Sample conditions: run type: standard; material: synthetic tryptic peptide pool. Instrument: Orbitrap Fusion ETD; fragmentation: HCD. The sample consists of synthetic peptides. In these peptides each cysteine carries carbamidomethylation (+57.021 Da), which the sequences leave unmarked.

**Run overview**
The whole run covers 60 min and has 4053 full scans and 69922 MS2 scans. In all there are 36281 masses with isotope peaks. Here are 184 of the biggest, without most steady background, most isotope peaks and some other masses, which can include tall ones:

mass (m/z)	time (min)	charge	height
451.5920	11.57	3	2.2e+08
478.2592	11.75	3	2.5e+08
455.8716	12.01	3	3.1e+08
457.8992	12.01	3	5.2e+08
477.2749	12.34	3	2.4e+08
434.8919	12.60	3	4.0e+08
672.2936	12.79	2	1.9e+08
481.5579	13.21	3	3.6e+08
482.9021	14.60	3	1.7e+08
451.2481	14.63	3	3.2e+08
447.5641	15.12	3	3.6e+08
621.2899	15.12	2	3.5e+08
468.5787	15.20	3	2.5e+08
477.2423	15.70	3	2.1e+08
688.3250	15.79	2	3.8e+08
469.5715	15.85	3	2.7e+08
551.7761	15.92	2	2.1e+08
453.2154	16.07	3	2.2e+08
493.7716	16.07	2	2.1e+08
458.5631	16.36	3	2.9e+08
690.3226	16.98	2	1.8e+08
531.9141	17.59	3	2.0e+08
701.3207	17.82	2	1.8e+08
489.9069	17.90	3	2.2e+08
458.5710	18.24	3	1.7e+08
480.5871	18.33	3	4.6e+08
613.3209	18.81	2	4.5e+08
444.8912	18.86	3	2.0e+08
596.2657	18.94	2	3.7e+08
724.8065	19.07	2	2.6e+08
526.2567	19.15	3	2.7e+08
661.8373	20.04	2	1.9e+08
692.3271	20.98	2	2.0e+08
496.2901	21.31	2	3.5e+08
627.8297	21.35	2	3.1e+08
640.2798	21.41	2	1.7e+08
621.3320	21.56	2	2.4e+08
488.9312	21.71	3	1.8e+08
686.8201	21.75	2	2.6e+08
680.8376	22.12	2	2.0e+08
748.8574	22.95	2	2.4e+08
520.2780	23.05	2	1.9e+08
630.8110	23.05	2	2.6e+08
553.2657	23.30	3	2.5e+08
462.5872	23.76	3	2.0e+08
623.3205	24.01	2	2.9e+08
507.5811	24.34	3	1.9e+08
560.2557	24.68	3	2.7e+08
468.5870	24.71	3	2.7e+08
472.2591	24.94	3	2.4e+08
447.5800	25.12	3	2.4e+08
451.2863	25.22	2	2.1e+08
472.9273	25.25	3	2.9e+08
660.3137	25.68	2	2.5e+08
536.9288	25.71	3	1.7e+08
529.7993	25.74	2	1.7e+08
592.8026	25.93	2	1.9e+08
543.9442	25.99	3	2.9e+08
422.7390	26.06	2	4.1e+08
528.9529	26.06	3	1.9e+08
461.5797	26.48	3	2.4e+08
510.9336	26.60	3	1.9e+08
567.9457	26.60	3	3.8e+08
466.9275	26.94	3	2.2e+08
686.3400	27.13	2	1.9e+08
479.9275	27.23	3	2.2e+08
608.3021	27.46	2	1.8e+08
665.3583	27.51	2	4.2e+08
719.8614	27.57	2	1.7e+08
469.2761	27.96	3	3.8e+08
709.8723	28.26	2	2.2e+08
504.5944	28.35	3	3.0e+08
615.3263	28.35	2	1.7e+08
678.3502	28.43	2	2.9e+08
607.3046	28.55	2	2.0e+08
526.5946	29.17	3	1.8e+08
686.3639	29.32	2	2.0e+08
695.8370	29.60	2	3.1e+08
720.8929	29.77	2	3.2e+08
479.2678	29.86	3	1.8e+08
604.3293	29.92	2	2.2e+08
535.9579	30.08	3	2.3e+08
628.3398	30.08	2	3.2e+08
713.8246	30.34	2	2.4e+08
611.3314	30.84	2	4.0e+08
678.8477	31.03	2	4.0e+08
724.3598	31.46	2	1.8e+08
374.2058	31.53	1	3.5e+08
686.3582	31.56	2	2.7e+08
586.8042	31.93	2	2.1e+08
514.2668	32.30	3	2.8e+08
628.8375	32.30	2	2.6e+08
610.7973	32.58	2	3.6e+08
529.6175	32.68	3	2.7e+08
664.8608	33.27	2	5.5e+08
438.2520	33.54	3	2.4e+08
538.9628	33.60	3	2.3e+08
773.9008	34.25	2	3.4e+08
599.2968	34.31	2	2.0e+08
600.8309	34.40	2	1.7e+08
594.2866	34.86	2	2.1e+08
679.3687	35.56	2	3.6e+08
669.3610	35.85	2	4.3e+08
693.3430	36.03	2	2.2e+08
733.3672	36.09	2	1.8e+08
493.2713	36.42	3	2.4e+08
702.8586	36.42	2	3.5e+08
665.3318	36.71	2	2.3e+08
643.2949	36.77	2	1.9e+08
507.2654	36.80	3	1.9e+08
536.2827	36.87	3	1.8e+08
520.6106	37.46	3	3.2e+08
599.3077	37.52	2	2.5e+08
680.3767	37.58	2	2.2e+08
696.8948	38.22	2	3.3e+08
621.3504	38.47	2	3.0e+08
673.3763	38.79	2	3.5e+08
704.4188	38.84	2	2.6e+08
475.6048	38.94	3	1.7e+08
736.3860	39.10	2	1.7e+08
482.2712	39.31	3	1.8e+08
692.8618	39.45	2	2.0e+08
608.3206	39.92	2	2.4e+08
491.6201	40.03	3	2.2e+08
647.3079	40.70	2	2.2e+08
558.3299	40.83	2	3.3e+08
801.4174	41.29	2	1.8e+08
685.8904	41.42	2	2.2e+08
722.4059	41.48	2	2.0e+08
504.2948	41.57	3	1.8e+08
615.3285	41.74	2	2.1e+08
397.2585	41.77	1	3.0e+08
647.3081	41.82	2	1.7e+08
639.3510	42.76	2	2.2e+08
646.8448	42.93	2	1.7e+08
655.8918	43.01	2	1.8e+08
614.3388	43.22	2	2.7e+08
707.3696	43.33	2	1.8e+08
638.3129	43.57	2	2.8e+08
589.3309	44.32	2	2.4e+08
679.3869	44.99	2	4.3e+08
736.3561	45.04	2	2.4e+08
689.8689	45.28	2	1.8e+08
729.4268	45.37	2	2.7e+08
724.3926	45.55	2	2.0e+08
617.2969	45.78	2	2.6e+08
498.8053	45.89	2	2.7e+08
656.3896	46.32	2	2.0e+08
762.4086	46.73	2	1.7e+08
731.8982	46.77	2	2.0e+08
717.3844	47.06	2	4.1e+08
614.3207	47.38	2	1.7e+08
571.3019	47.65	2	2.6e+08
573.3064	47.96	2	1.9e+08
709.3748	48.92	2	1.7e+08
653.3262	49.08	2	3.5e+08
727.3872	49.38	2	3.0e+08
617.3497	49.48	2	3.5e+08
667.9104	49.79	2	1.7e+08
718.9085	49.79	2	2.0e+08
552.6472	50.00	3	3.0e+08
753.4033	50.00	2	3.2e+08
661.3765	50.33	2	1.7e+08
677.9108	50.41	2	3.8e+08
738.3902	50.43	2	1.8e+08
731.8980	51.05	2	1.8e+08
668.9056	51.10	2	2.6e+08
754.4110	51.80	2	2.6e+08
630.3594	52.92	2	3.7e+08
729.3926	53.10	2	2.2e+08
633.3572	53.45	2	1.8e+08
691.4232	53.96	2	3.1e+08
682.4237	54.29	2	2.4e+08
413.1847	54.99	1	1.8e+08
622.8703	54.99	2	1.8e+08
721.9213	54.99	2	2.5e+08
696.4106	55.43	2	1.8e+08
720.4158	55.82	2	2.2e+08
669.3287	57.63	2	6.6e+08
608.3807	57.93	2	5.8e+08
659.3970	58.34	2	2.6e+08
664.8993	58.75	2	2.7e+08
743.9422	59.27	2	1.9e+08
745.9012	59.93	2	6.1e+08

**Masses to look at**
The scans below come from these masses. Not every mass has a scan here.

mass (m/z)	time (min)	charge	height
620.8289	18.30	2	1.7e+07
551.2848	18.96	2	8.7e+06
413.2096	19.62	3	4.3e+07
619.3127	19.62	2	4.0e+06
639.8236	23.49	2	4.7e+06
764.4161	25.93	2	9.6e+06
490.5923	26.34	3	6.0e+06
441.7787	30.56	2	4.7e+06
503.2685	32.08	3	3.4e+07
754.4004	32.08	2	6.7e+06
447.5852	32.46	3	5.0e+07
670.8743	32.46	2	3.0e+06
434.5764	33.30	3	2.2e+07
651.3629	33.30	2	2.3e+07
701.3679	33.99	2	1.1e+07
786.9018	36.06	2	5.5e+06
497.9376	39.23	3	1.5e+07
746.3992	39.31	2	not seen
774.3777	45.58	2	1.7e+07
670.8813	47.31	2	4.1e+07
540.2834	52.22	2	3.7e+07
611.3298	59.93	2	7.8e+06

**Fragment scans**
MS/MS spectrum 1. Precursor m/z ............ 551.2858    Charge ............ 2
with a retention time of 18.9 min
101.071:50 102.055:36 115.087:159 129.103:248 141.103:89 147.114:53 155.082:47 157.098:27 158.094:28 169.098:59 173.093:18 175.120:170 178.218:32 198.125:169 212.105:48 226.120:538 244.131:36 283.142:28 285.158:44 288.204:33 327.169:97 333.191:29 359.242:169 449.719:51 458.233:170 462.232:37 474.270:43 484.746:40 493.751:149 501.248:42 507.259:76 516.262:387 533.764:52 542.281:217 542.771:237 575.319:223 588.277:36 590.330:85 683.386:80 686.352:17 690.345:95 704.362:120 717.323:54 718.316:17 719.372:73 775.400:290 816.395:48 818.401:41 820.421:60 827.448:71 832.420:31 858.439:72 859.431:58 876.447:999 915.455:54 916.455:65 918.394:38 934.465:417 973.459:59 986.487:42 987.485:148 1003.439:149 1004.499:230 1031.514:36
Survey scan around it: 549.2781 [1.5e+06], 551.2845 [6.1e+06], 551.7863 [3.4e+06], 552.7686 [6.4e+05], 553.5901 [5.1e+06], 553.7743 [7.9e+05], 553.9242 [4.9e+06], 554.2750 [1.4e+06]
Proposed peptide: PQTAETDAIR
Posterior probability: 99%
Peak assignments: 876.447 -> y8, 226.120 -> b2, 775.400 -> y7, 542.771 -> precursor-NH3++, 1004.499 -> y9, 575.319 -> y5, 542.281 -> precursor-H2O++, 175.120 -> y1, 359.242 -> y3, 198.125 -> a2, 493.751 -> y9-H2O++, 987.485 -> y9-NH3, 704.362 -> y6, 327.169 -> b3, 858.439 -> y8-H2O, 859.431 -> y8-H2O 13C, 101.071 -> imm. Q, 155.082 -> internal TA-H2O, 474.270 -> y4, 986.487 -> y9-H2O, 102.055 -> imm. E, 288.204 -> y2, 158.094 -> y1-NH3, 173.093 -> internal TA, 686.352 -> y6-H2O

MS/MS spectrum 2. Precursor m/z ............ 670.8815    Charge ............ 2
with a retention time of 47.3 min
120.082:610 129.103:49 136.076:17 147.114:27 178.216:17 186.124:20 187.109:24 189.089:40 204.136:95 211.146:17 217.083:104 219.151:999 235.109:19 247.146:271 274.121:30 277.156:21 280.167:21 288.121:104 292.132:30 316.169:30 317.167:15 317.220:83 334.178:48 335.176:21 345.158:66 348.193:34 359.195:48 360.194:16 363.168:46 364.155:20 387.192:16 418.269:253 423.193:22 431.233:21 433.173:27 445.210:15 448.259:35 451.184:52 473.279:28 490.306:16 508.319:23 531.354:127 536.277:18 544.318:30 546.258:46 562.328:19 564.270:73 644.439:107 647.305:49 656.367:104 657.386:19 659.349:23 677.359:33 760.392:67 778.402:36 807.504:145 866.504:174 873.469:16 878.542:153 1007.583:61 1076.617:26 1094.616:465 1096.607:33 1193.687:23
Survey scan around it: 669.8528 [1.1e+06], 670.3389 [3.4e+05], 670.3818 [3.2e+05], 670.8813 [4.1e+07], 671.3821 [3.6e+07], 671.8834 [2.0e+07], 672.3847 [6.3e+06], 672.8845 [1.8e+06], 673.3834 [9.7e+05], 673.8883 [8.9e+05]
Proposed peptide: FVSEAYLITLGK
Posterior probability: 50%
Other candidates: FVSEAYLLTLGK, 50%
I/L variants: identical fragment masses.
Peak assignments under the best match: 219.151 -> a2, 120.082 -> imm. F, 1094.616 -> y10, 247.146 -> b2, 418.269 -> y4, 878.542 -> y8, 807.504 -> y7, 531.354 -> y5, 644.439 -> y6, 217.083 -> internal SE, 288.121 -> internal SEA, 204.136 -> y2, 317.220 -> y3, 1007.583 -> y9, 451.184 -> internal SEAY, 129.103 -> y1-H2O, 334.178 -> b3, 189.089 -> internal SE-CO, 348.193 -> internal AYL, 316.169 -> b3-H2O, 147.114 -> y1, 187.109 -> y2-NH3, 1193.687 -> y11, 277.156 -> internal YL, 335.176 -> b3 13C, 186.124 -> y2-H2O, 364.155 -> internal EAY, 235.109 -> internal AY, 136.076 -> imm. Y, 387.192 -> internal VSEA, 445.210 -> b4-H2O

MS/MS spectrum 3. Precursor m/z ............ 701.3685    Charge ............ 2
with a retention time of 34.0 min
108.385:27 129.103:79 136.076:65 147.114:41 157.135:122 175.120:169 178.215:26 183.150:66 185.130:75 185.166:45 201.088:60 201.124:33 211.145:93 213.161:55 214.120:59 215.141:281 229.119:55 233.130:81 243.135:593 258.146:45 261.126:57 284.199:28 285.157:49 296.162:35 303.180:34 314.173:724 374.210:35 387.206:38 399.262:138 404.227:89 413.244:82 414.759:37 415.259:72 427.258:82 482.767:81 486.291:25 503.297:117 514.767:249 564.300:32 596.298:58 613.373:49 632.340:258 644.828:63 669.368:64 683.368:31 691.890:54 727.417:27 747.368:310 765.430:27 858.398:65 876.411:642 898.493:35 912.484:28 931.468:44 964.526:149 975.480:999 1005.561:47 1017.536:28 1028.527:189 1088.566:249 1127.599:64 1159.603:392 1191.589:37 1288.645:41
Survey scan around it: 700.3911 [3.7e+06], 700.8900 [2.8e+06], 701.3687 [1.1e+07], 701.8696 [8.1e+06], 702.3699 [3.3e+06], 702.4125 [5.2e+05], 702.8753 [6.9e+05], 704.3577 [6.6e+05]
Proposed peptide: LEAIVEDEVTQR
Posterior probability: 99%
Peak assignments: 975.480 -> y8, 314.173 -> b3, 876.411 -> y7, 243.135 -> b2, 1159.603 -> y10, 747.368 -> y6, 215.141 -> a2, 632.340 -> y5, 1088.566 -> y9, 175.120 -> y1, 399.262 -> a4, 157.135 -> internal AI-CO, 503.297 -> y4, 404.227 -> y3, 413.244 -> internal EAIV, 427.258 -> b4, 185.130 -> internal AI, 858.398 -> y7-H2O, 644.828 -> y11++, 201.088 -> internal EA, 213.161 -> internal IV, 229.119 -> internal VE, 185.166 -> internal IV-CO, 1288.645 -> y11, 296.162 -> b3-H2O, 303.180 -> y2, 201.124 -> internal VT, 284.199 -> internal AIV

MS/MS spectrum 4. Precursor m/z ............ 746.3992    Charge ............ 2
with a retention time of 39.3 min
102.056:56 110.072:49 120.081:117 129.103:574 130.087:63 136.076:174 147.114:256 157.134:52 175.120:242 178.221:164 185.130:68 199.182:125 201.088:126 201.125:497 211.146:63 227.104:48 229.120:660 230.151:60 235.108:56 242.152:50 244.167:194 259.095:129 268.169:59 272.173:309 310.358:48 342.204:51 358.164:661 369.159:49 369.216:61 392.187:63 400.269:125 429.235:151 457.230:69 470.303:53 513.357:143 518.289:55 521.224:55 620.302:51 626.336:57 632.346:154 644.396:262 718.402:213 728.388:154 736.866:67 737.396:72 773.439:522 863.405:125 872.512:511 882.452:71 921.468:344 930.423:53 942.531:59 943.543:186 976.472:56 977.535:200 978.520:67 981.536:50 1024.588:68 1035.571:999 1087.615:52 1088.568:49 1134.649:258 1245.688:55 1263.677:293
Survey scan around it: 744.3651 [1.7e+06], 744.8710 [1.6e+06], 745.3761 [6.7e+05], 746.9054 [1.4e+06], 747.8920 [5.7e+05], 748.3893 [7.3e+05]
Proposed peptide: VEEVYVEMLKPR
Posterior probability: 99%
Peak assignments: 1035.571 -> y8, 358.164 -> b3, 229.120 -> b2, 773.439 -> y6, 872.512 -> y7, 201.125 -> a2, 272.173 -> y2, 1263.677 -> y10, 644.396 -> y5, 1134.649 -> y9, 175.120 -> y1, 136.076 -> imm. Y, 632.346 -> y10++, 429.235 -> a4, 513.357 -> y4, 259.095 -> internal EE, 400.269 -> y3, 737.396 -> precursor-H2O++, 457.230 -> b4, 392.187 -> internal EVY, 102.056 -> imm. E, 521.224 -> internal EEVY, 518.289 -> y8++, 620.302 -> b5

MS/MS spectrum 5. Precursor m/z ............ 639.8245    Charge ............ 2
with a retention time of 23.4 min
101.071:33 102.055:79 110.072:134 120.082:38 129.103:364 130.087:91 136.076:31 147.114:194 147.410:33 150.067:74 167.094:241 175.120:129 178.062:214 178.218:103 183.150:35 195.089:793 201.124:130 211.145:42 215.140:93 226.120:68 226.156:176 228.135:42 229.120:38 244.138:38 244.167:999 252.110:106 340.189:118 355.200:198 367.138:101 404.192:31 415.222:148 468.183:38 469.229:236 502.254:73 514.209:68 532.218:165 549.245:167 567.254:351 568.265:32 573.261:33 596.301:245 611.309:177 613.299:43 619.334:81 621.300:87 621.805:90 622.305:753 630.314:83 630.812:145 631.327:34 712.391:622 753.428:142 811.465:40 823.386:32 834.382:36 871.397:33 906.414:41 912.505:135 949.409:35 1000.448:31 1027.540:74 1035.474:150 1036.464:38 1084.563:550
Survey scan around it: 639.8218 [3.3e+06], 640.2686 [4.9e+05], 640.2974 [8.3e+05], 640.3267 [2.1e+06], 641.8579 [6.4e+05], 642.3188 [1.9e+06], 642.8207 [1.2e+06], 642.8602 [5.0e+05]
Proposed peptide: GHGDTVPLEEPK
Posterior probability: 99%
Peak assignments: 244.167 -> y2, 195.089 -> b2, 712.391 -> y6, 1084.563 -> y10, 129.103 -> y1-H2O, 567.254 -> b6, 167.094 -> a2, 469.229 -> internal PLEE, 355.200 -> y3-H2O, 147.114 -> y1, 611.309 -> y11++, 226.156 -> y2-H2O, 549.245 -> b6-H2O, 1035.474 -> b10, 630.812 -> precursor-H2O++, 912.505 -> y8, 110.072 -> imm. H, 201.124 -> internal TV, 340.189 -> internal PLE, 252.110 -> b3, 367.138 -> b4, 130.087 -> y1-NH3, 102.055 -> imm. E, 1027.540 -> y9, 502.254 -> y4, 211.145 -> internal PL, 811.465 -> y7, 1036.464 -> b10 13C, 468.183 -> b5, 183.150 -> internal PL-CO, 568.265 -> b6 13C

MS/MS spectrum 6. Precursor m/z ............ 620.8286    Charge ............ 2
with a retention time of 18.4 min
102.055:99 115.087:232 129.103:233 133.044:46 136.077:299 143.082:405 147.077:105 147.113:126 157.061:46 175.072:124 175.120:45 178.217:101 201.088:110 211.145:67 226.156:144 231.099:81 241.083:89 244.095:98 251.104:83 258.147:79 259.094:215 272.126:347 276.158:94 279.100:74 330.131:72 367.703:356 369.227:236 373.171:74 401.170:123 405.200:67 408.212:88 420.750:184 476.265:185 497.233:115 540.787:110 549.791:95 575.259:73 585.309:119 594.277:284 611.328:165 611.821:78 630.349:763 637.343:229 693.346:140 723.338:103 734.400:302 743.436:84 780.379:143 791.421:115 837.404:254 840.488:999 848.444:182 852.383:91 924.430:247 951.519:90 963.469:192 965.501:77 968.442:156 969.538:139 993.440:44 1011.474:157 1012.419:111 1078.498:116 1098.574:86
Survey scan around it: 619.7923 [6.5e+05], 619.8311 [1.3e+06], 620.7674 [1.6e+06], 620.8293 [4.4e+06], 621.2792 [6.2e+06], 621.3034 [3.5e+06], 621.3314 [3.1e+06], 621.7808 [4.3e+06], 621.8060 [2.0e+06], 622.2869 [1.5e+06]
Proposed peptide: AAEEPLPKEEK
Posterior probability: 99%
Peak assignments: 840.488 -> y7, 630.349 -> y5, 143.082 -> b2, 272.126 -> b3, 129.103 -> y1-H2O, 115.087 -> a2, 259.094 -> internal EE, 476.265 -> y8-H2O++, 420.750 -> y7++, 226.156 -> internal PK, 969.538 -> y8, 147.113 -> y1, 401.170 -> b4, 585.309 -> y10++, 540.787 -> y9-H2O++, 201.088 -> internal AE, 102.055 -> imm. E, 549.791 -> y9++, 276.158 -> y2, 951.519 -> y8-H2O, 241.083 -> internal EE-H2O, 1098.574 -> y9, 743.436 -> y6, 231.099 -> internal EE-CO, 258.147 -> y2-H2O, 611.821 -> precursor-H2O++, 965.501 -> b9, 373.171 -> a4, 330.131 -> internal AEE, 211.145 -> internal PL, 405.200 -> y3

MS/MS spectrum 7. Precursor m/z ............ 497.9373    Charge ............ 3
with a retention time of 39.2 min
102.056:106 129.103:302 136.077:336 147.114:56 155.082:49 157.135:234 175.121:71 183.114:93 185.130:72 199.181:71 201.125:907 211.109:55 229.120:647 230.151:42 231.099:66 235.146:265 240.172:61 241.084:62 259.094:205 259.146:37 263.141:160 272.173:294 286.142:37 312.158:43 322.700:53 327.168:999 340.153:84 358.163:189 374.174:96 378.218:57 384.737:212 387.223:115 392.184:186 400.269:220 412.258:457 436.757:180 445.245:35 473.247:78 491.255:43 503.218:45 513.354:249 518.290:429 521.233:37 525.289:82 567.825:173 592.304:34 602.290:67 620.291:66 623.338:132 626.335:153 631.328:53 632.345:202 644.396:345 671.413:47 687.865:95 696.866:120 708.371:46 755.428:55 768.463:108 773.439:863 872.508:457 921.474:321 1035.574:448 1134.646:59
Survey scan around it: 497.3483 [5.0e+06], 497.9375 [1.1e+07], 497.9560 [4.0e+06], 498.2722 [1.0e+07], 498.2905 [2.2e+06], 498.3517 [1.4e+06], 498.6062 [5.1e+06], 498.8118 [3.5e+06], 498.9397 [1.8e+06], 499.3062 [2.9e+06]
The same neutral mass as scan 4, at another charge and at about the same time. Shared peaks include that scan's y4, y5, y6, y7, y8, y8++, y9 and y10++.
Proposed peptide: VEEVYVEMLKPR
Posterior probability: 99%
Peak assignments: 201.125 -> a2, 773.439 -> y6, 229.120 -> b2, 872.508 -> y7, 1035.574 -> y8, 518.290 -> y8++, 644.396 -> y5, 136.077 -> imm. Y, 272.173 -> y2, 235.146 -> internal VY-CO, 513.354 -> y4, 400.269 -> y3, 259.094 -> internal EE, 632.345 -> y10++, 358.163 -> b3, 392.184 -> internal EVY, 436.757 -> y7++, 567.825 -> y9++, 263.141 -> internal VY, 623.338 -> y10-H2O++, 696.866 -> y11++, 387.223 -> y6++, 102.056 -> imm. E, 374.174 -> internal EML, 687.865 -> y11-H2O++, 340.153 -> b3-H2O, 473.247 -> internal VEML, 175.121 -> y1, 602.290 -> b5-H2O, 620.291 -> b5, 231.099 -> internal EE-CO, 241.084 -> internal EE-H2O, 1134.646 -> y9, 378.218 -> y6-H2O++, 755.428 -> y6-H2O, 211.109 -> b2-H2O, 322.700 -> y5++, 491.255 -> internal EVYV, 521.233 -> internal EEVY, 592.304 -> a5

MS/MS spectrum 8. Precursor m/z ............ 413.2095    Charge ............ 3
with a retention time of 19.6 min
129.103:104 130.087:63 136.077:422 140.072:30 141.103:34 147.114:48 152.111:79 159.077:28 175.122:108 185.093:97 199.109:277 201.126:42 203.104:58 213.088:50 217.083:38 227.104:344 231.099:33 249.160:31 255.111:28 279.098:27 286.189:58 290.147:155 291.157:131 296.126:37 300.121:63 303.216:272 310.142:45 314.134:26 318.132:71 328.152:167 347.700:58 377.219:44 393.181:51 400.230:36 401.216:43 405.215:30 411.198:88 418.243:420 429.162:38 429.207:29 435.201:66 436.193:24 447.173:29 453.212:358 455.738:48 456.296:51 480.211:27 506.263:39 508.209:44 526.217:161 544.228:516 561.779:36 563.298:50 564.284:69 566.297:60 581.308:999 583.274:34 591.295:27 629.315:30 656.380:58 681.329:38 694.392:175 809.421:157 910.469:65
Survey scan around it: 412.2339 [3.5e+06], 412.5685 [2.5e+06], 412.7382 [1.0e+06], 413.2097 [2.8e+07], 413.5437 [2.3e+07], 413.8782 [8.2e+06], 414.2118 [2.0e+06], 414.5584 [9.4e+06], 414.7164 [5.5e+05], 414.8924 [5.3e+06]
Proposed peptide: PETTDIYDRK
Posterior probability: 99%
Peak assignments: 581.308 -> y4, 544.228 -> b5, 136.077 -> imm. Y, 418.243 -> y3, 227.104 -> b2, 199.109 -> a2, 303.216 -> y2, 694.392 -> y5, 328.152 -> b3, 526.217 -> b5-H2O, 809.421 -> y6, 291.157 -> y4++, 129.103 -> y1-H2O, 185.093 -> internal TT-H2O, 152.111 -> y2++, 318.132 -> internal TTD, 564.284 -> y4-NH3, 435.201 -> internal YDR, 910.469 -> y7, 300.121 -> internal TTD-H2O, 130.087 -> y1-NH3, 347.700 -> y5++, 286.189 -> y2-NH3, 203.104 -> internal TT, 563.298 -> y4-H2O, 213.088 -> internal ET-H2O, 147.114 -> y1, 455.738 -> y7++, 310.142 -> b3-H2O, 401.216 -> y3-NH3, 506.263 -> y8++, 217.083 -> internal TD, 400.230 -> y3-H2O, 561.779 -> y9-H2O++, 231.099 -> internal ET, 405.215 -> y6++, 447.173 -> internal ETTD, 279.098 -> internal YD

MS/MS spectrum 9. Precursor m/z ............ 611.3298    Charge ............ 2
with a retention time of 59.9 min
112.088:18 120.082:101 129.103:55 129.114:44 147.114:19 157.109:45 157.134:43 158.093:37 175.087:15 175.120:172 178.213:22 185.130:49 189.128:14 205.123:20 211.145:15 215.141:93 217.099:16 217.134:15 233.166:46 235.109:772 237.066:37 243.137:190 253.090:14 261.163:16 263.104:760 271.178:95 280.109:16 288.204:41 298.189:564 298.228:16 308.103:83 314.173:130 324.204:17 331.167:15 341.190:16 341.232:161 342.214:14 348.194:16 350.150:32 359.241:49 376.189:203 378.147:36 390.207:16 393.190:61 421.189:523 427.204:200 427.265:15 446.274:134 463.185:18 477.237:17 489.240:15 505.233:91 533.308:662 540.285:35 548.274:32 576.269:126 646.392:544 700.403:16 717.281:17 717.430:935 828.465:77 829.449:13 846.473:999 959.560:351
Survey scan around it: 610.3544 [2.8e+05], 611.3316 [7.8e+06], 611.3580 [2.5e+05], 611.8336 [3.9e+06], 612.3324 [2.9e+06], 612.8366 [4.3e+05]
Proposed peptide: DFLEAISSALR
Posterior probability: 99%
Peak assignments: 846.473 -> y8, 717.430 -> y7, 235.109 -> a2, 263.104 -> b2, 533.308 -> y5, 646.392 -> y6, 959.560 -> y9, 376.189 -> b3, 243.137 -> internal LE, 175.120 -> y1, 341.232 -> y3-H2O, 446.274 -> y4, 314.173 -> internal LEA, 576.269 -> b5, 120.082 -> imm. F, 271.178 -> y2-NH3, 215.141 -> internal LE-CO, 505.233 -> b4, 828.465 -> y8-H2O, 359.241 -> y3, 185.130 -> internal AI, 233.166 -> internal FL-CO, 157.109 -> y1-H2O, 129.114 -> imm. R, 157.134 -> internal AI-CO, 288.204 -> y2, 158.093 -> y1-NH3, 548.274 -> a5, 112.088 -> imm. R-NH3, 477.237 -> a4, 261.163 -> internal FL, 390.207 -> internal FLE, 348.194 -> a3, 700.403 -> y7-NH3, 342.214 -> y3-NH3, 829.449 -> y8-NH3

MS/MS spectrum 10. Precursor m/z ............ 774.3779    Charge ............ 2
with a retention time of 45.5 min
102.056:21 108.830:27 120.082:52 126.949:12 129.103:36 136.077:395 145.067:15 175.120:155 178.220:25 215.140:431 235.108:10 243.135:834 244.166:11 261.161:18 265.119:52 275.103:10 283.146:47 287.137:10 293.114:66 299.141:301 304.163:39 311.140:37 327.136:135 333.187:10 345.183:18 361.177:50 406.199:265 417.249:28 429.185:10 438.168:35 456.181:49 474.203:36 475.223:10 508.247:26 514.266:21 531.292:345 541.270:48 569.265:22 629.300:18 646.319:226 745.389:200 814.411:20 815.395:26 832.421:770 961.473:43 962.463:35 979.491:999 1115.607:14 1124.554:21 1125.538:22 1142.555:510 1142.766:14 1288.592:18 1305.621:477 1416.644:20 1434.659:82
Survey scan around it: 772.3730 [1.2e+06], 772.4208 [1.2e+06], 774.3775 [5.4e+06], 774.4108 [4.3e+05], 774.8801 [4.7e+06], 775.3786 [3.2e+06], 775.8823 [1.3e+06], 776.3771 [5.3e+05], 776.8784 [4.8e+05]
Proposed peptide: IEYYFSVDNLER
Posterior probability: 99%
Peak assignments: 979.491 -> y8, 243.135 -> b2, 832.421 -> y7, 1142.555 -> y9, 1305.621 -> y10, 215.140 -> a2, 136.077 -> imm. Y, 531.292 -> y4, 299.141 -> internal YY-CO, 406.199 -> b3, 646.319 -> y5, 745.389 -> y6, 175.120 -> y1, 327.136 -> internal YY, 1434.659 -> y11, 293.114 -> internal EY, 120.082 -> imm. F, 265.119 -> internal EY-CO, 456.181 -> internal EYY, 541.270 -> a4, 283.146 -> internal YF-CO, 961.473 -> y8-H2O, 304.163 -> y2, 311.140 -> internal YF, 474.203 -> internal YYF, 962.463 -> y8-NH3, 438.168 -> internal EYY-H2O, 417.249 -> y3, 815.395 -> y7-NH3, 1125.538 -> y9-NH3, 569.265 -> b4, 514.266 -> y4-NH3, 102.056 -> imm. E, 1124.554 -> y9-H2O, 814.411 -> y7-H2O, 1416.644 -> y11-H2O, 1288.592 -> y10-NH3, 235.108 -> internal FS, 275.103 -> internal EY-H2O, 287.137 -> y2-NH3

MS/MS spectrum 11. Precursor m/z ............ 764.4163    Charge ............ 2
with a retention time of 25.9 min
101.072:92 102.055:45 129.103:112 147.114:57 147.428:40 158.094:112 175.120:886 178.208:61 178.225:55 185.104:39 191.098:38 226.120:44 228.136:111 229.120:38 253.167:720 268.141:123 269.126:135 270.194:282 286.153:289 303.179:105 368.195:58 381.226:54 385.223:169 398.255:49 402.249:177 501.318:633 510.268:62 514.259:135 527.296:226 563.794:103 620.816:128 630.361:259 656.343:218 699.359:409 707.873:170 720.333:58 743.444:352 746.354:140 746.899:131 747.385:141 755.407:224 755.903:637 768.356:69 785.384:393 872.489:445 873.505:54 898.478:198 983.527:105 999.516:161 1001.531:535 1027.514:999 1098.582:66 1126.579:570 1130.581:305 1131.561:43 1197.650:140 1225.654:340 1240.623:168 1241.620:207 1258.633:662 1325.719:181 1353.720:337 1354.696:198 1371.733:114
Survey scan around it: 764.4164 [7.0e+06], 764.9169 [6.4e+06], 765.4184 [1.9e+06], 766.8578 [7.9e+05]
Proposed peptide: RQEEIEIEVVQR
Posterior probability: 55%
Other candidates: RQEIEEIEVVQR, 45%
These differ by one swap of neighbours.
Peak assignments under the best match: 1027.514 -> b8, 175.120 -> y1, 755.903 -> precursor-NH3++, 501.318 -> y4, 1126.579 -> b9, 872.489 -> y7, 785.384 -> b6, 743.444 -> y6, 1225.654 -> b10, 1353.720 -> b11, 286.153 -> y2-NH3, 630.361 -> y5, 755.407 -> precursor-H2O++, 656.343 -> b5, 1354.696 -> y11-NH3, 1325.719 -> a11, 402.249 -> y3, 385.223 -> y3-NH3, 999.516 -> a8, 1197.650 -> a10, 514.259 -> b8++, 268.141 -> b2-NH3, 158.094 -> y1-NH3, 228.136 -> internal VQ, 303.179 -> y2, 563.794 -> b9++, 101.072 -> imm. Q, 768.356 -> b6-NH3, 1098.582 -> a9, 873.505 -> y7 13C, 102.055 -> imm. E, 229.120 -> internal EV

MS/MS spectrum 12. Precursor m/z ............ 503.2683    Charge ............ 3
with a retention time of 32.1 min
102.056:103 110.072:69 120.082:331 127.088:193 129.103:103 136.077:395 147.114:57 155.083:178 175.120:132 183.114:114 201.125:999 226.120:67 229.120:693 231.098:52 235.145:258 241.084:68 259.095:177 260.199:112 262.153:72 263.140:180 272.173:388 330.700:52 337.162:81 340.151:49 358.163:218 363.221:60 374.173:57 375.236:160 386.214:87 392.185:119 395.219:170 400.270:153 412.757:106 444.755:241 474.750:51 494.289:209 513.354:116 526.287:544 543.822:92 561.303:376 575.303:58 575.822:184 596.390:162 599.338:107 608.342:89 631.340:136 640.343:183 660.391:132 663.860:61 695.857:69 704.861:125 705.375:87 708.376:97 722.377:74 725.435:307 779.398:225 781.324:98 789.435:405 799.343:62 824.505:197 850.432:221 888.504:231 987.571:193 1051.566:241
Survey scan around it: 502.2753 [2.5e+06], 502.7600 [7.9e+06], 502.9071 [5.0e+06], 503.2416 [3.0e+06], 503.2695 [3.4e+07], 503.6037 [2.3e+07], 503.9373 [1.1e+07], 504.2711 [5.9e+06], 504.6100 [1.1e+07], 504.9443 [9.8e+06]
Against scan 7, the neutral mass is about 15.99 Da heavier. The peaks in common include that scan's b2, b3, y1, y2, y3 and y4. Shifted by that mass, divided by the ion's charge: that scan's y5 to 660.391, y5++ to 330.700, y6 to 789.435, y6++ to 395.219, y7 to 888.504.
Proposed peptide: VEEVYVEM(+15.99)LKPR
Posterior probability: 99%
Peak assignments: 201.125 -> a2, 229.120 -> b2, 526.287 -> y8++, 789.435 -> y6, 136.077 -> imm. Y, 272.173 -> y2, 725.435 -> y6-CH4SO, 235.145 -> internal VY-CO, 1051.566 -> y8, 444.755 -> y7++, 888.504 -> y7, 358.163 -> b3, 494.289 -> y8-CH4SO++, 824.505 -> y7-CH4SO, 987.571 -> y8-CH4SO, 575.822 -> y9++, 640.343 -> y10++, 263.140 -> internal VY, 259.095 -> internal EE, 395.219 -> y6++, 596.390 -> y5-CH4SO, 400.270 -> y3, 631.340 -> y10-H2O++, 175.120 -> y1, 660.391 -> y5, 704.861 -> y11++, 392.185 -> internal EVY, 513.354 -> y4, 412.757 -> y7-CH4SO++, 102.056 -> imm. E, 543.822 -> y9-CH4SO++, 608.342 -> y10-CH4SO++, 386.214 -> y6-H2O++, 695.857 -> y11-H2O++, 241.084 -> internal EE-H2O, 363.221 -> y6-CH4SO++, 374.173 -> internal EVY-H2O, 231.098 -> internal EE-CO, 330.700 -> y5++, 340.151 -> b3-H2O

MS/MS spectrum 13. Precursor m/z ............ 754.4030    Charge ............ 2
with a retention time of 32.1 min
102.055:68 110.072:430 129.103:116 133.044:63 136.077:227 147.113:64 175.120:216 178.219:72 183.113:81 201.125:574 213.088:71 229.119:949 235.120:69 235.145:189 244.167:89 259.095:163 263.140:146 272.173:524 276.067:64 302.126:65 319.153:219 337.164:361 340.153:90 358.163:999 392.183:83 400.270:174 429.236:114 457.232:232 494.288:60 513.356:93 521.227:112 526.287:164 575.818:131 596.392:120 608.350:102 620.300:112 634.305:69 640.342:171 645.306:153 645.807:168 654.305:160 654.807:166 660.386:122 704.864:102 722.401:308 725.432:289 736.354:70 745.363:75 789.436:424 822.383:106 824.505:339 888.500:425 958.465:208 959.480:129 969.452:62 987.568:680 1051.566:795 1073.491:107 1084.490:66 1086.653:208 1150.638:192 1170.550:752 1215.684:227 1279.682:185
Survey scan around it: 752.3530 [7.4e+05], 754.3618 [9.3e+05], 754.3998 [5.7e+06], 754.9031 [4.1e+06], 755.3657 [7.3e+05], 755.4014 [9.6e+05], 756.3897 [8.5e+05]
Same neutral mass as scan 12, in a different charge state and at about the same time. The peaks in common include scan 12's y5, y6, y7, y8, y8++, y9++, y10++ and y11++.
Proposed peptide: VEEVYVEM(+15.99)LKPR
Posterior probability: 99%
Peak assignments: 358.163 -> b3, 229.119 -> b2, 1051.566 -> y8, 987.568 -> y8-CH4SO, 201.125 -> a2, 272.173 -> y2, 888.500 -> y7, 789.436 -> y6, 824.505 -> y7-CH4SO, 722.401 -> precursor-CH4SO++, 725.432 -> y6-CH4SO, 457.232 -> b4, 136.077 -> imm. Y, 1215.684 -> y10-CH4SO, 175.120 -> y1, 1150.638 -> y9, 235.145 -> internal VY-CO, 1279.682 -> y10, 400.270 -> y3, 640.342 -> y10++, 526.287 -> y8++, 259.095 -> internal EE, 263.140 -> internal VY, 575.818 -> y9++, 660.386 -> y5, 596.392 -> y5-CH4SO, 429.236 -> a4, 620.300 -> b5, 521.227 -> internal EEVY, 608.350 -> y10-CH4SO++, 704.864 -> y11++, 513.356 -> y4, 340.153 -> b3-H2O, 392.183 -> internal EVY, 102.055 -> imm. E, 494.288 -> y8-CH4SO++

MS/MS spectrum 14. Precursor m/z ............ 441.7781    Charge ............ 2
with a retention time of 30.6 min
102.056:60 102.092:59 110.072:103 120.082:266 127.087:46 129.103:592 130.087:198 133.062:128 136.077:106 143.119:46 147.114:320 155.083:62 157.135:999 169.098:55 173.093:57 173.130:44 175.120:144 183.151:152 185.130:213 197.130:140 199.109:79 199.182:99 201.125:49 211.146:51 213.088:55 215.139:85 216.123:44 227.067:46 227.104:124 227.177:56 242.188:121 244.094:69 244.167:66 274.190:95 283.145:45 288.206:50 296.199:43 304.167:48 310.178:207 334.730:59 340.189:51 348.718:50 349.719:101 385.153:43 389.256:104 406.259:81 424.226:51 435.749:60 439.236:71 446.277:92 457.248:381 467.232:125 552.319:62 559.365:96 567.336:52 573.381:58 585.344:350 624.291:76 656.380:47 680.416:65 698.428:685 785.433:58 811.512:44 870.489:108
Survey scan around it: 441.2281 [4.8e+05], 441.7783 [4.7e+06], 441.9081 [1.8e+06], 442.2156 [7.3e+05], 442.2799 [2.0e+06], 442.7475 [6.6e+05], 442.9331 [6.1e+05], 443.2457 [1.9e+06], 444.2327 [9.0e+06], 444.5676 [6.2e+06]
Proposed peptide: unknown

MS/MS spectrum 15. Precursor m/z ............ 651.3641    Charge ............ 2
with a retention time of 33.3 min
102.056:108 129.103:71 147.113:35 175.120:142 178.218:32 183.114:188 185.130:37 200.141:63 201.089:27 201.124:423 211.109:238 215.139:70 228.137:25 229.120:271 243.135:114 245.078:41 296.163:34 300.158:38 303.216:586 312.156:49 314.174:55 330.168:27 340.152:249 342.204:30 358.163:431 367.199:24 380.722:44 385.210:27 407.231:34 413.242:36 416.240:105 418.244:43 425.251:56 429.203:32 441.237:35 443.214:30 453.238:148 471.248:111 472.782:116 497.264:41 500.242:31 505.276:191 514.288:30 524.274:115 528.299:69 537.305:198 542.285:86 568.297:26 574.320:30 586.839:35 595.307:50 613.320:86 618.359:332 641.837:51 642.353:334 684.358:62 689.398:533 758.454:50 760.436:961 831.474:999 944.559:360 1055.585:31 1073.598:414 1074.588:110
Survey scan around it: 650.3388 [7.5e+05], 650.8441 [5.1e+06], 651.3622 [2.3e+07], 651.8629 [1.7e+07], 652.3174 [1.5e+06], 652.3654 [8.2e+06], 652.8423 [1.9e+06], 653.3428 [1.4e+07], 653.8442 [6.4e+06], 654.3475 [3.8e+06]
Proposed peptide: EVELAAALSDKR
Posterior probability: 99%
Peak assignments: 831.474 -> y8, 760.436 -> y7, 303.216 -> y2, 689.398 -> y6, 358.163 -> b3, 201.124 -> a2, 1073.598 -> y10, 944.559 -> y9, 642.353 -> precursor-H2O++, 618.359 -> y5, 229.120 -> b2, 340.152 -> b3-H2O, 211.109 -> b2-H2O, 537.305 -> y10++, 505.276 -> y4, 453.238 -> b4-H2O, 175.120 -> y1, 472.782 -> y9++, 524.274 -> b5-H2O, 243.135 -> internal EL, 471.248 -> b4, 1074.588 -> y10 13C, 102.056 -> a1, 416.240 -> y8++, 613.320 -> b6, 542.285 -> b5, 215.139 -> internal EL-CO, 528.299 -> y10-H2O++, 684.358 -> b7, 314.174 -> internal ELA, 595.307 -> b6-H2O, 380.722 -> y7++, 418.244 -> y3, 185.130 -> internal LA, 413.242 -> internal VELA, 586.839 -> y11++, 296.163 -> internal ELA-H2O, 407.231 -> y8-H2O++, 1055.585 -> y10-H2O, 342.204 -> internal VEL, 514.288 -> a5, 385.210 -> internal ELAA, 330.168 -> a3

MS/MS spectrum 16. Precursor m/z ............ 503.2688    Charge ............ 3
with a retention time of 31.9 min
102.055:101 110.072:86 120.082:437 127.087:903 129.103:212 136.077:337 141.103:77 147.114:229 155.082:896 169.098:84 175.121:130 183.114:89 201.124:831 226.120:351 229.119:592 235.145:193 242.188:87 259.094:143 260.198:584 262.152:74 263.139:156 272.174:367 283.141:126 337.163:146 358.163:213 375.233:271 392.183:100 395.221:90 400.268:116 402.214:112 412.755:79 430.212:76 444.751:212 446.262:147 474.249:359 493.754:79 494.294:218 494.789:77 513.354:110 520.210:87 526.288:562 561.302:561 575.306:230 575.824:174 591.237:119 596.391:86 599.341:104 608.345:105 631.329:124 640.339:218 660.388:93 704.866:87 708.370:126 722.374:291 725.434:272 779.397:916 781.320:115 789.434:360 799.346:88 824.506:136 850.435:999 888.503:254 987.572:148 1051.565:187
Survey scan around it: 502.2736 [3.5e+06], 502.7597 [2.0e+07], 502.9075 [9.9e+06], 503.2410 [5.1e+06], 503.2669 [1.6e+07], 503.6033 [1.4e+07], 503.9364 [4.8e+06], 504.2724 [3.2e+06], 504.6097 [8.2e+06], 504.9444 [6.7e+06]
Same precursor as scan 12 and at about the same time. The peaks in common include scan 12's y6++, y7, y7++, y8, y8++, y9++, y10++ and y11++.
Proposed peptide: VEEVYVEM(+15.99)LKPR
Posterior probability: 99%
Peak assignments: 201.124 -> a2, 229.119 -> b2, 526.288 -> y8++, 272.174 -> y2, 789.434 -> y6, 136.077 -> imm. Y, 725.434 -> y6-CH4SO, 888.503 -> y7, 494.294 -> y8-CH4SO++, 640.339 -> y10++, 358.163 -> b3, 444.751 -> y7++, 1051.565 -> y8, 575.824 -> y9++, 987.572 -> y8-CH4SO, 824.506 -> y7-CH4SO, 175.121 -> y1, 631.329 -> y10-H2O++, 400.268 -> y3, 513.354 -> y4, 608.345 -> y10-CH4SO++, 102.055 -> imm. E, 392.183 -> internal EVY, 660.388 -> y5, 395.221 -> y6++, 704.866 -> y11++, 596.391 -> y5-CH4SO, 412.755 -> y7-CH4SO++, 494.789 -> y8-CH4SO++ 13C

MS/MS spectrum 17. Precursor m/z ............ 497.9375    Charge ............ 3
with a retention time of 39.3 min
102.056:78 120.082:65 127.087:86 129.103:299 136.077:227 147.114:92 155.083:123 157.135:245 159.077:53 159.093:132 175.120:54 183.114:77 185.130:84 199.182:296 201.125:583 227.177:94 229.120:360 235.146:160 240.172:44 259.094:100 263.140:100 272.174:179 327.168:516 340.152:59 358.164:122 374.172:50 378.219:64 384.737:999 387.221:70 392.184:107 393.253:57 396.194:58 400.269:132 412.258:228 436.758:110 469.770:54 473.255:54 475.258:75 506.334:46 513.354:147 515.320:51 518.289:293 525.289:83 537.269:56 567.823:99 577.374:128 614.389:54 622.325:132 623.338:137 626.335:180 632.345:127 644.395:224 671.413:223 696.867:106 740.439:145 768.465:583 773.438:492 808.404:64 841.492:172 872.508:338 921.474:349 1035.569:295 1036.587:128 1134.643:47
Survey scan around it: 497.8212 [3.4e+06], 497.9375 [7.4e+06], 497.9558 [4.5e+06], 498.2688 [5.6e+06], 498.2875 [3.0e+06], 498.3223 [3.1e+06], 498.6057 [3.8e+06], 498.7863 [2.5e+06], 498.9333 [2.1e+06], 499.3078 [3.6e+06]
Same precursor as scan 7 and at about the same time. Recurring here: that scan's y7, y7++, y8, y8++, y9, y9++, y10++ and y11++.
Proposed peptide: VEEVYVEMLKPR
Posterior probability: 99%
Peak assignments: 201.125 -> a2, 773.438 -> y6, 229.120 -> b2, 872.508 -> y7, 1035.569 -> y8, 518.289 -> y8++, 136.077 -> imm. Y, 644.395 -> y5, 272.174 -> y2, 513.354 -> y4, 623.338 -> y10-H2O++, 400.269 -> y3, 1036.587 -> y8 13C, 632.345 -> y10++, 358.164 -> b3, 436.758 -> y7++, 392.184 -> internal EVY, 696.867 -> y11++, 567.823 -> y9++, 102.056 -> imm. E, 387.221 -> y6++, 378.219 -> y6-H2O++, 340.152 -> b3-H2O, 175.120 -> y1, 374.172 -> internal EML, 1134.643 -> y9

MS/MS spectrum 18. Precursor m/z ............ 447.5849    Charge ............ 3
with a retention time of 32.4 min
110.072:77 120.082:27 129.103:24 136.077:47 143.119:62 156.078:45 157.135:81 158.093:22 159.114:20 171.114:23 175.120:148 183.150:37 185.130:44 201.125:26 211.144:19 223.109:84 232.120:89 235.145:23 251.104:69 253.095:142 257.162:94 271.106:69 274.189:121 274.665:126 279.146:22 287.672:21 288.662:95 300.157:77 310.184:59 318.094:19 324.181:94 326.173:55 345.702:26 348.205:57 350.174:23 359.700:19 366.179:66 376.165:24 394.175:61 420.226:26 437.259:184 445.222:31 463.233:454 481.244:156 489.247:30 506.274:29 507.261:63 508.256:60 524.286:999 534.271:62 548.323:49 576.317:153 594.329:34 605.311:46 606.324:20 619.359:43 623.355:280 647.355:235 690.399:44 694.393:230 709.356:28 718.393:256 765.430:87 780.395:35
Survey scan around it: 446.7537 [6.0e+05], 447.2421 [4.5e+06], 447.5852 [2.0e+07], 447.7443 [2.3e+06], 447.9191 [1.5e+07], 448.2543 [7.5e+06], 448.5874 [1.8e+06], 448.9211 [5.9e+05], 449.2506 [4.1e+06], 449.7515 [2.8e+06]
Proposed peptide: PIHDIAAVSYVR
Posterior probability: 99%
Peak assignments: 524.286 -> y4, 463.233 -> b4, 623.355 -> y5, 718.393 -> b7, 647.355 -> b6, 694.393 -> y6, 576.317 -> b5, 175.120 -> y1, 253.095 -> internal HD, 274.189 -> y2, 288.662 -> b5++, 257.162 -> y2-NH3, 324.181 -> b6++, 232.120 -> b4++, 765.430 -> y7, 223.109 -> internal SY-CO, 157.135 -> internal IA-CO, 110.072 -> imm. H, 300.157 -> internal DIA, 251.104 -> internal SY, 366.179 -> internal IHD, 507.261 -> y4-NH3, 143.119 -> internal AV-CO, 348.205 -> b3, 548.323 -> a5, 136.077 -> imm. Y, 185.130 -> internal IA, 690.399 -> a7, 619.359 -> a6, 183.150 -> a2, 445.222 -> b4-H2O, 506.274 -> y4-H2O, 420.226 -> y3-NH3, 171.114 -> internal AV, 350.174 -> internal VSY, 158.093 -> y1-NH3, 606.324 -> y5-NH3, 359.700 -> b7++, 211.144 -> b2

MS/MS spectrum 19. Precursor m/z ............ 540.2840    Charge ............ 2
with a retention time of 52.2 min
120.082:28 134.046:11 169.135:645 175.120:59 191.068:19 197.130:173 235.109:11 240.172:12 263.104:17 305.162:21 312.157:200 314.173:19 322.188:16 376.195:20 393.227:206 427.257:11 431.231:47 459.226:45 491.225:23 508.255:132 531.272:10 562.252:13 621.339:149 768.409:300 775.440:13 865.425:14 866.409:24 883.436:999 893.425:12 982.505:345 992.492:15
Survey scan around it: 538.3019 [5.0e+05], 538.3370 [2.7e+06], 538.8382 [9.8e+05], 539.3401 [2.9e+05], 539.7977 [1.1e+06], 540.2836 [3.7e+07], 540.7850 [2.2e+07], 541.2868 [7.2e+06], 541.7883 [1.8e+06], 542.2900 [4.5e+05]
Proposed peptide: PVDFLDAFR
Posterior probability: 99%
Peak assignments: 883.436 -> y7, 169.135 -> a2, 982.505 -> y8, 768.409 -> y6, 393.227 -> y3, 312.157 -> b3, 197.130 -> b2, 621.339 -> y5, 508.255 -> y4, 175.120 -> y1, 431.231 -> a4, 459.226 -> b4, 120.082 -> imm. F, 866.409 -> y7-NH3, 491.225 -> y4-NH3, 305.162 -> y2-NH3, 376.195 -> internal DFL, 263.104 -> internal DF, 322.188 -> y2, 865.425 -> y7-H2O, 235.109 -> internal DF-CO, 531.272 -> precursor-H2O++

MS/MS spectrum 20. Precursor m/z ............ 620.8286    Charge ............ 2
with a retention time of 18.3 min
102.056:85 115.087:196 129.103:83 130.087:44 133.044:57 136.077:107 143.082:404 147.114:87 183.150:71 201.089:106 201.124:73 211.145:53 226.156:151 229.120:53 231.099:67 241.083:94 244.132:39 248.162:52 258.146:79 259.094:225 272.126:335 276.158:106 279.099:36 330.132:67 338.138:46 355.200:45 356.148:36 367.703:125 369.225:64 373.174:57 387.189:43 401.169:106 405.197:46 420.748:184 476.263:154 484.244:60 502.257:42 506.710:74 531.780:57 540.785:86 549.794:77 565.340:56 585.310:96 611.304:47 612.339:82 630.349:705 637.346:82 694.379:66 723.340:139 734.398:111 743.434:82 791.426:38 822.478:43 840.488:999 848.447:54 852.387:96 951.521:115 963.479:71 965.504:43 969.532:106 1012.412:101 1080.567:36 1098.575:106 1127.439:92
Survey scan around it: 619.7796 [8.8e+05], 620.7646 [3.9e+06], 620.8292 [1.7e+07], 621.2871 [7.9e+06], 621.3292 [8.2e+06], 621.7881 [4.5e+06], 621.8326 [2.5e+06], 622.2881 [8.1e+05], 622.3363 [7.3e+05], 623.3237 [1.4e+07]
Same precursor as scan 6 and at about the same time. Shared peaks include scan 6's y5, y6, y7, y7++, y8, y9, y9++ and y10++.
Proposed peptide: AAEEPLPKEEK
Posterior probability: 99%
Peak assignments: 840.488 -> y7, 630.349 -> y5, 143.082 -> b2, 272.126 -> b3, 259.094 -> internal EE, 115.087 -> a2, 420.748 -> y7++, 476.263 -> y8-H2O++, 226.156 -> internal PK, 951.521 -> y8-H2O, 1098.575 -> y9, 201.089 -> internal AE, 276.158 -> y2, 401.169 -> b4, 969.532 -> y8, 585.310 -> y10++, 241.083 -> internal EE-H2O, 147.114 -> y1, 540.785 -> y9-H2O++, 102.056 -> imm. E, 129.103 -> y1-H2O, 743.434 -> y6, 612.339 -> y5-H2O, 258.146 -> y2-H2O, 549.794 -> y9++, 183.150 -> internal PL-CO, 231.099 -> internal EE-CO, 330.132 -> internal AEE, 694.379 -> internal PLPKEE, 484.244 -> internal PKEE, 373.174 -> a4, 565.340 -> internal PLPKE, 211.145 -> internal PL, 611.304 -> b6, 338.138 -> internal EEP-H2O, 405.197 -> y3, 355.200 -> internal PKE, 130.087 -> y1-NH3, 965.504 -> b9, 822.478 -> y7-H2O, 387.189 -> y3-H2O, 244.132 -> a3, 1080.567 -> y9-H2O, 356.148 -> internal EEP

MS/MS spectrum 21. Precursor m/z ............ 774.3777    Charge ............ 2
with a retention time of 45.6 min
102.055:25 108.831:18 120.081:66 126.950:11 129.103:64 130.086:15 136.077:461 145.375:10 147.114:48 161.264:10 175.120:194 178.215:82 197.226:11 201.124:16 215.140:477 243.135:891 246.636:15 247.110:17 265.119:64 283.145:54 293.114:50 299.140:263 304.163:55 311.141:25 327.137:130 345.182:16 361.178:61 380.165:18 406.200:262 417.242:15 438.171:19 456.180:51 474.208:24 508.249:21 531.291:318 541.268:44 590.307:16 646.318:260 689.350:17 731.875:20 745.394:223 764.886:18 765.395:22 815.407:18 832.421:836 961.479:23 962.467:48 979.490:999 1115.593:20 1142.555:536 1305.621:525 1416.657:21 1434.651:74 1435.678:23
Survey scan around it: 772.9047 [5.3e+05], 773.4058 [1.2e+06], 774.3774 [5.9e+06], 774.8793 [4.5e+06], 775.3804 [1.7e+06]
Same precursor as scan 10 and at about the same time. Recurring here: scan 10's y4, y5, y6, y7, y8, y9, y10 and y11.
Proposed peptide: IEYYFSVDNLER
Posterior probability: 99%
Peak assignments: 979.490 -> y8, 243.135 -> b2, 832.421 -> y7, 1142.555 -> y9, 1305.621 -> y10, 215.140 -> a2, 136.077 -> imm. Y, 531.291 -> y4, 299.140 -> internal YY-CO, 406.200 -> b3, 646.318 -> y5, 745.394 -> y6, 175.120 -> y1, 327.137 -> internal YY, 1434.651 -> y11, 120.081 -> imm. F, 265.119 -> internal EY-CO, 304.163 -> y2, 283.145 -> internal YF-CO, 456.180 -> internal EYY, 293.114 -> internal EY, 962.467 -> y8-NH3, 102.055 -> imm. E, 311.141 -> internal YF, 474.208 -> internal YYF, 961.479 -> y8-H2O, 1435.678 -> y11 13C, 1416.657 -> y11-H2O, 438.171 -> internal EYY-H2O

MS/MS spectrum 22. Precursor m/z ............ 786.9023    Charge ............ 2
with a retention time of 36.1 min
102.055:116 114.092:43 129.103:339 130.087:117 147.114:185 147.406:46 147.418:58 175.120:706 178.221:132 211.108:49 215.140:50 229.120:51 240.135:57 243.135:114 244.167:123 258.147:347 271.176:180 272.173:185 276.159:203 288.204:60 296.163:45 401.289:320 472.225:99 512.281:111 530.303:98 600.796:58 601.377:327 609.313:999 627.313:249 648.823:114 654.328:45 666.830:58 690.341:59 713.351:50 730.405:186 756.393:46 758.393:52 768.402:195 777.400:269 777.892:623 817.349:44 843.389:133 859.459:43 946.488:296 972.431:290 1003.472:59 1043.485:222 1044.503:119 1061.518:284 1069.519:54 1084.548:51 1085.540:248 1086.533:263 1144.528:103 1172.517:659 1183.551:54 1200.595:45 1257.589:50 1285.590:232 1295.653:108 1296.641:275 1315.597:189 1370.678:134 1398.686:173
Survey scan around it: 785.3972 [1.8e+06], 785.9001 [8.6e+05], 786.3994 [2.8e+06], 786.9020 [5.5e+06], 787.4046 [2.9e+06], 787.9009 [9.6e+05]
Proposed peptide: (+42.01)-VVDRDSEEAEIIR
Posterior probability: 60%
Peak assignments: 609.313 -> y10++, 175.120 -> y1, 1172.517 -> b10, 777.892 -> precursor-H2O++, 601.377 -> y5, 401.289 -> y3, 946.488 -> y8, 972.431 -> b8, 1061.518 -> y9, 627.313 -> b5, 1285.590 -> b11, 730.405 -> y6, 271.176 -> y2-NH3, 1398.686 -> b12, 1370.678 -> a12, 843.389 -> b7, 1044.503 -> y9-NH3, 102.055 -> imm. E, 243.135 -> internal EI, 512.281 -> b4, 1144.528 -> a10, 288.204 -> y2, 666.830 -> y11++, 600.796 -> y10-NH3++, 215.140 -> internal EI-CO, 1257.589 -> a11, 1200.595 -> y10-NH3, 114.092 -> a1, 859.459 -> y7

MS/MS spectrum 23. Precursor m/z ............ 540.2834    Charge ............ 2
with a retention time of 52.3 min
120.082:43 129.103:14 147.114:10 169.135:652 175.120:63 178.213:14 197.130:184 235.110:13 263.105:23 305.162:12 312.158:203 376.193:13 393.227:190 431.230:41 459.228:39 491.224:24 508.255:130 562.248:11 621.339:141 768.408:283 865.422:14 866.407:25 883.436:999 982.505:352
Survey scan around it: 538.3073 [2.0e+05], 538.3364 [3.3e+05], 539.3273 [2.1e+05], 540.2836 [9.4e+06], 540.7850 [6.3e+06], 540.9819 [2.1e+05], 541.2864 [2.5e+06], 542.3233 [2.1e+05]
Same precursor as scan 19 and at about the same time. Shared peaks include scan 19's b4, y1, y3, y4, y5, y6, y7 and y8.
Proposed peptide: PVDFLDAFR
Posterior probability: 99%
Peak assignments: 883.436 -> y7, 169.135 -> a2, 982.505 -> y8, 768.408 -> y6, 312.158 -> b3, 393.227 -> y3, 197.130 -> b2, 621.339 -> y5, 508.255 -> y4, 175.120 -> y1, 120.082 -> imm. F, 431.230 -> a4, 459.228 -> b4, 866.407 -> y7-NH3, 491.224 -> y4-NH3, 263.105 -> internal DF, 865.422 -> y7-H2O, 235.110 -> internal DF-CO, 376.193 -> internal DFL, 305.162 -> y2-NH3

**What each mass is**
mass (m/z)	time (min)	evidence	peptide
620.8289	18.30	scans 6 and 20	AAEEPLPKEEK
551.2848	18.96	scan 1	PQTAETDAIR
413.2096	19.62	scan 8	PETTDIYDRK
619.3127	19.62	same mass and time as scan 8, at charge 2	PETTDIYDRK
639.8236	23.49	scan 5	GHGDTVPLEEPK
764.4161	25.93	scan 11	RQEEIEIEVVQR (uncertain)
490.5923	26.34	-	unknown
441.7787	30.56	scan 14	unknown
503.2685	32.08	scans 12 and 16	VEEVYVEM(+15.99)LKPR
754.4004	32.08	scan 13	VEEVYVEM(+15.99)LKPR
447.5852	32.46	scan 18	PIHDIAAVSYVR
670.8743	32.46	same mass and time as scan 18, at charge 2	PIHDIAAVSYVR
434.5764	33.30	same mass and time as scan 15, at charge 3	EVELAAALSDKR
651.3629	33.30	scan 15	EVELAAALSDKR
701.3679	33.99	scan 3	LEAIVEDEVTQR
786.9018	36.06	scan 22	(+42.01)-VVDRDSEEAEIIR (uncertain)
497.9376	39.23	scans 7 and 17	VEEVYVEMLKPR
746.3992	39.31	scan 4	VEEVYVEMLKPR
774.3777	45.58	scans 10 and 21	IEYYFSVDNLER
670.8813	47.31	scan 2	FVSEAYLITLGK (I or L uncertain)
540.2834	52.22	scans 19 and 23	PVDFLDAFR
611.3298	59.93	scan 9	DFLEAISSALR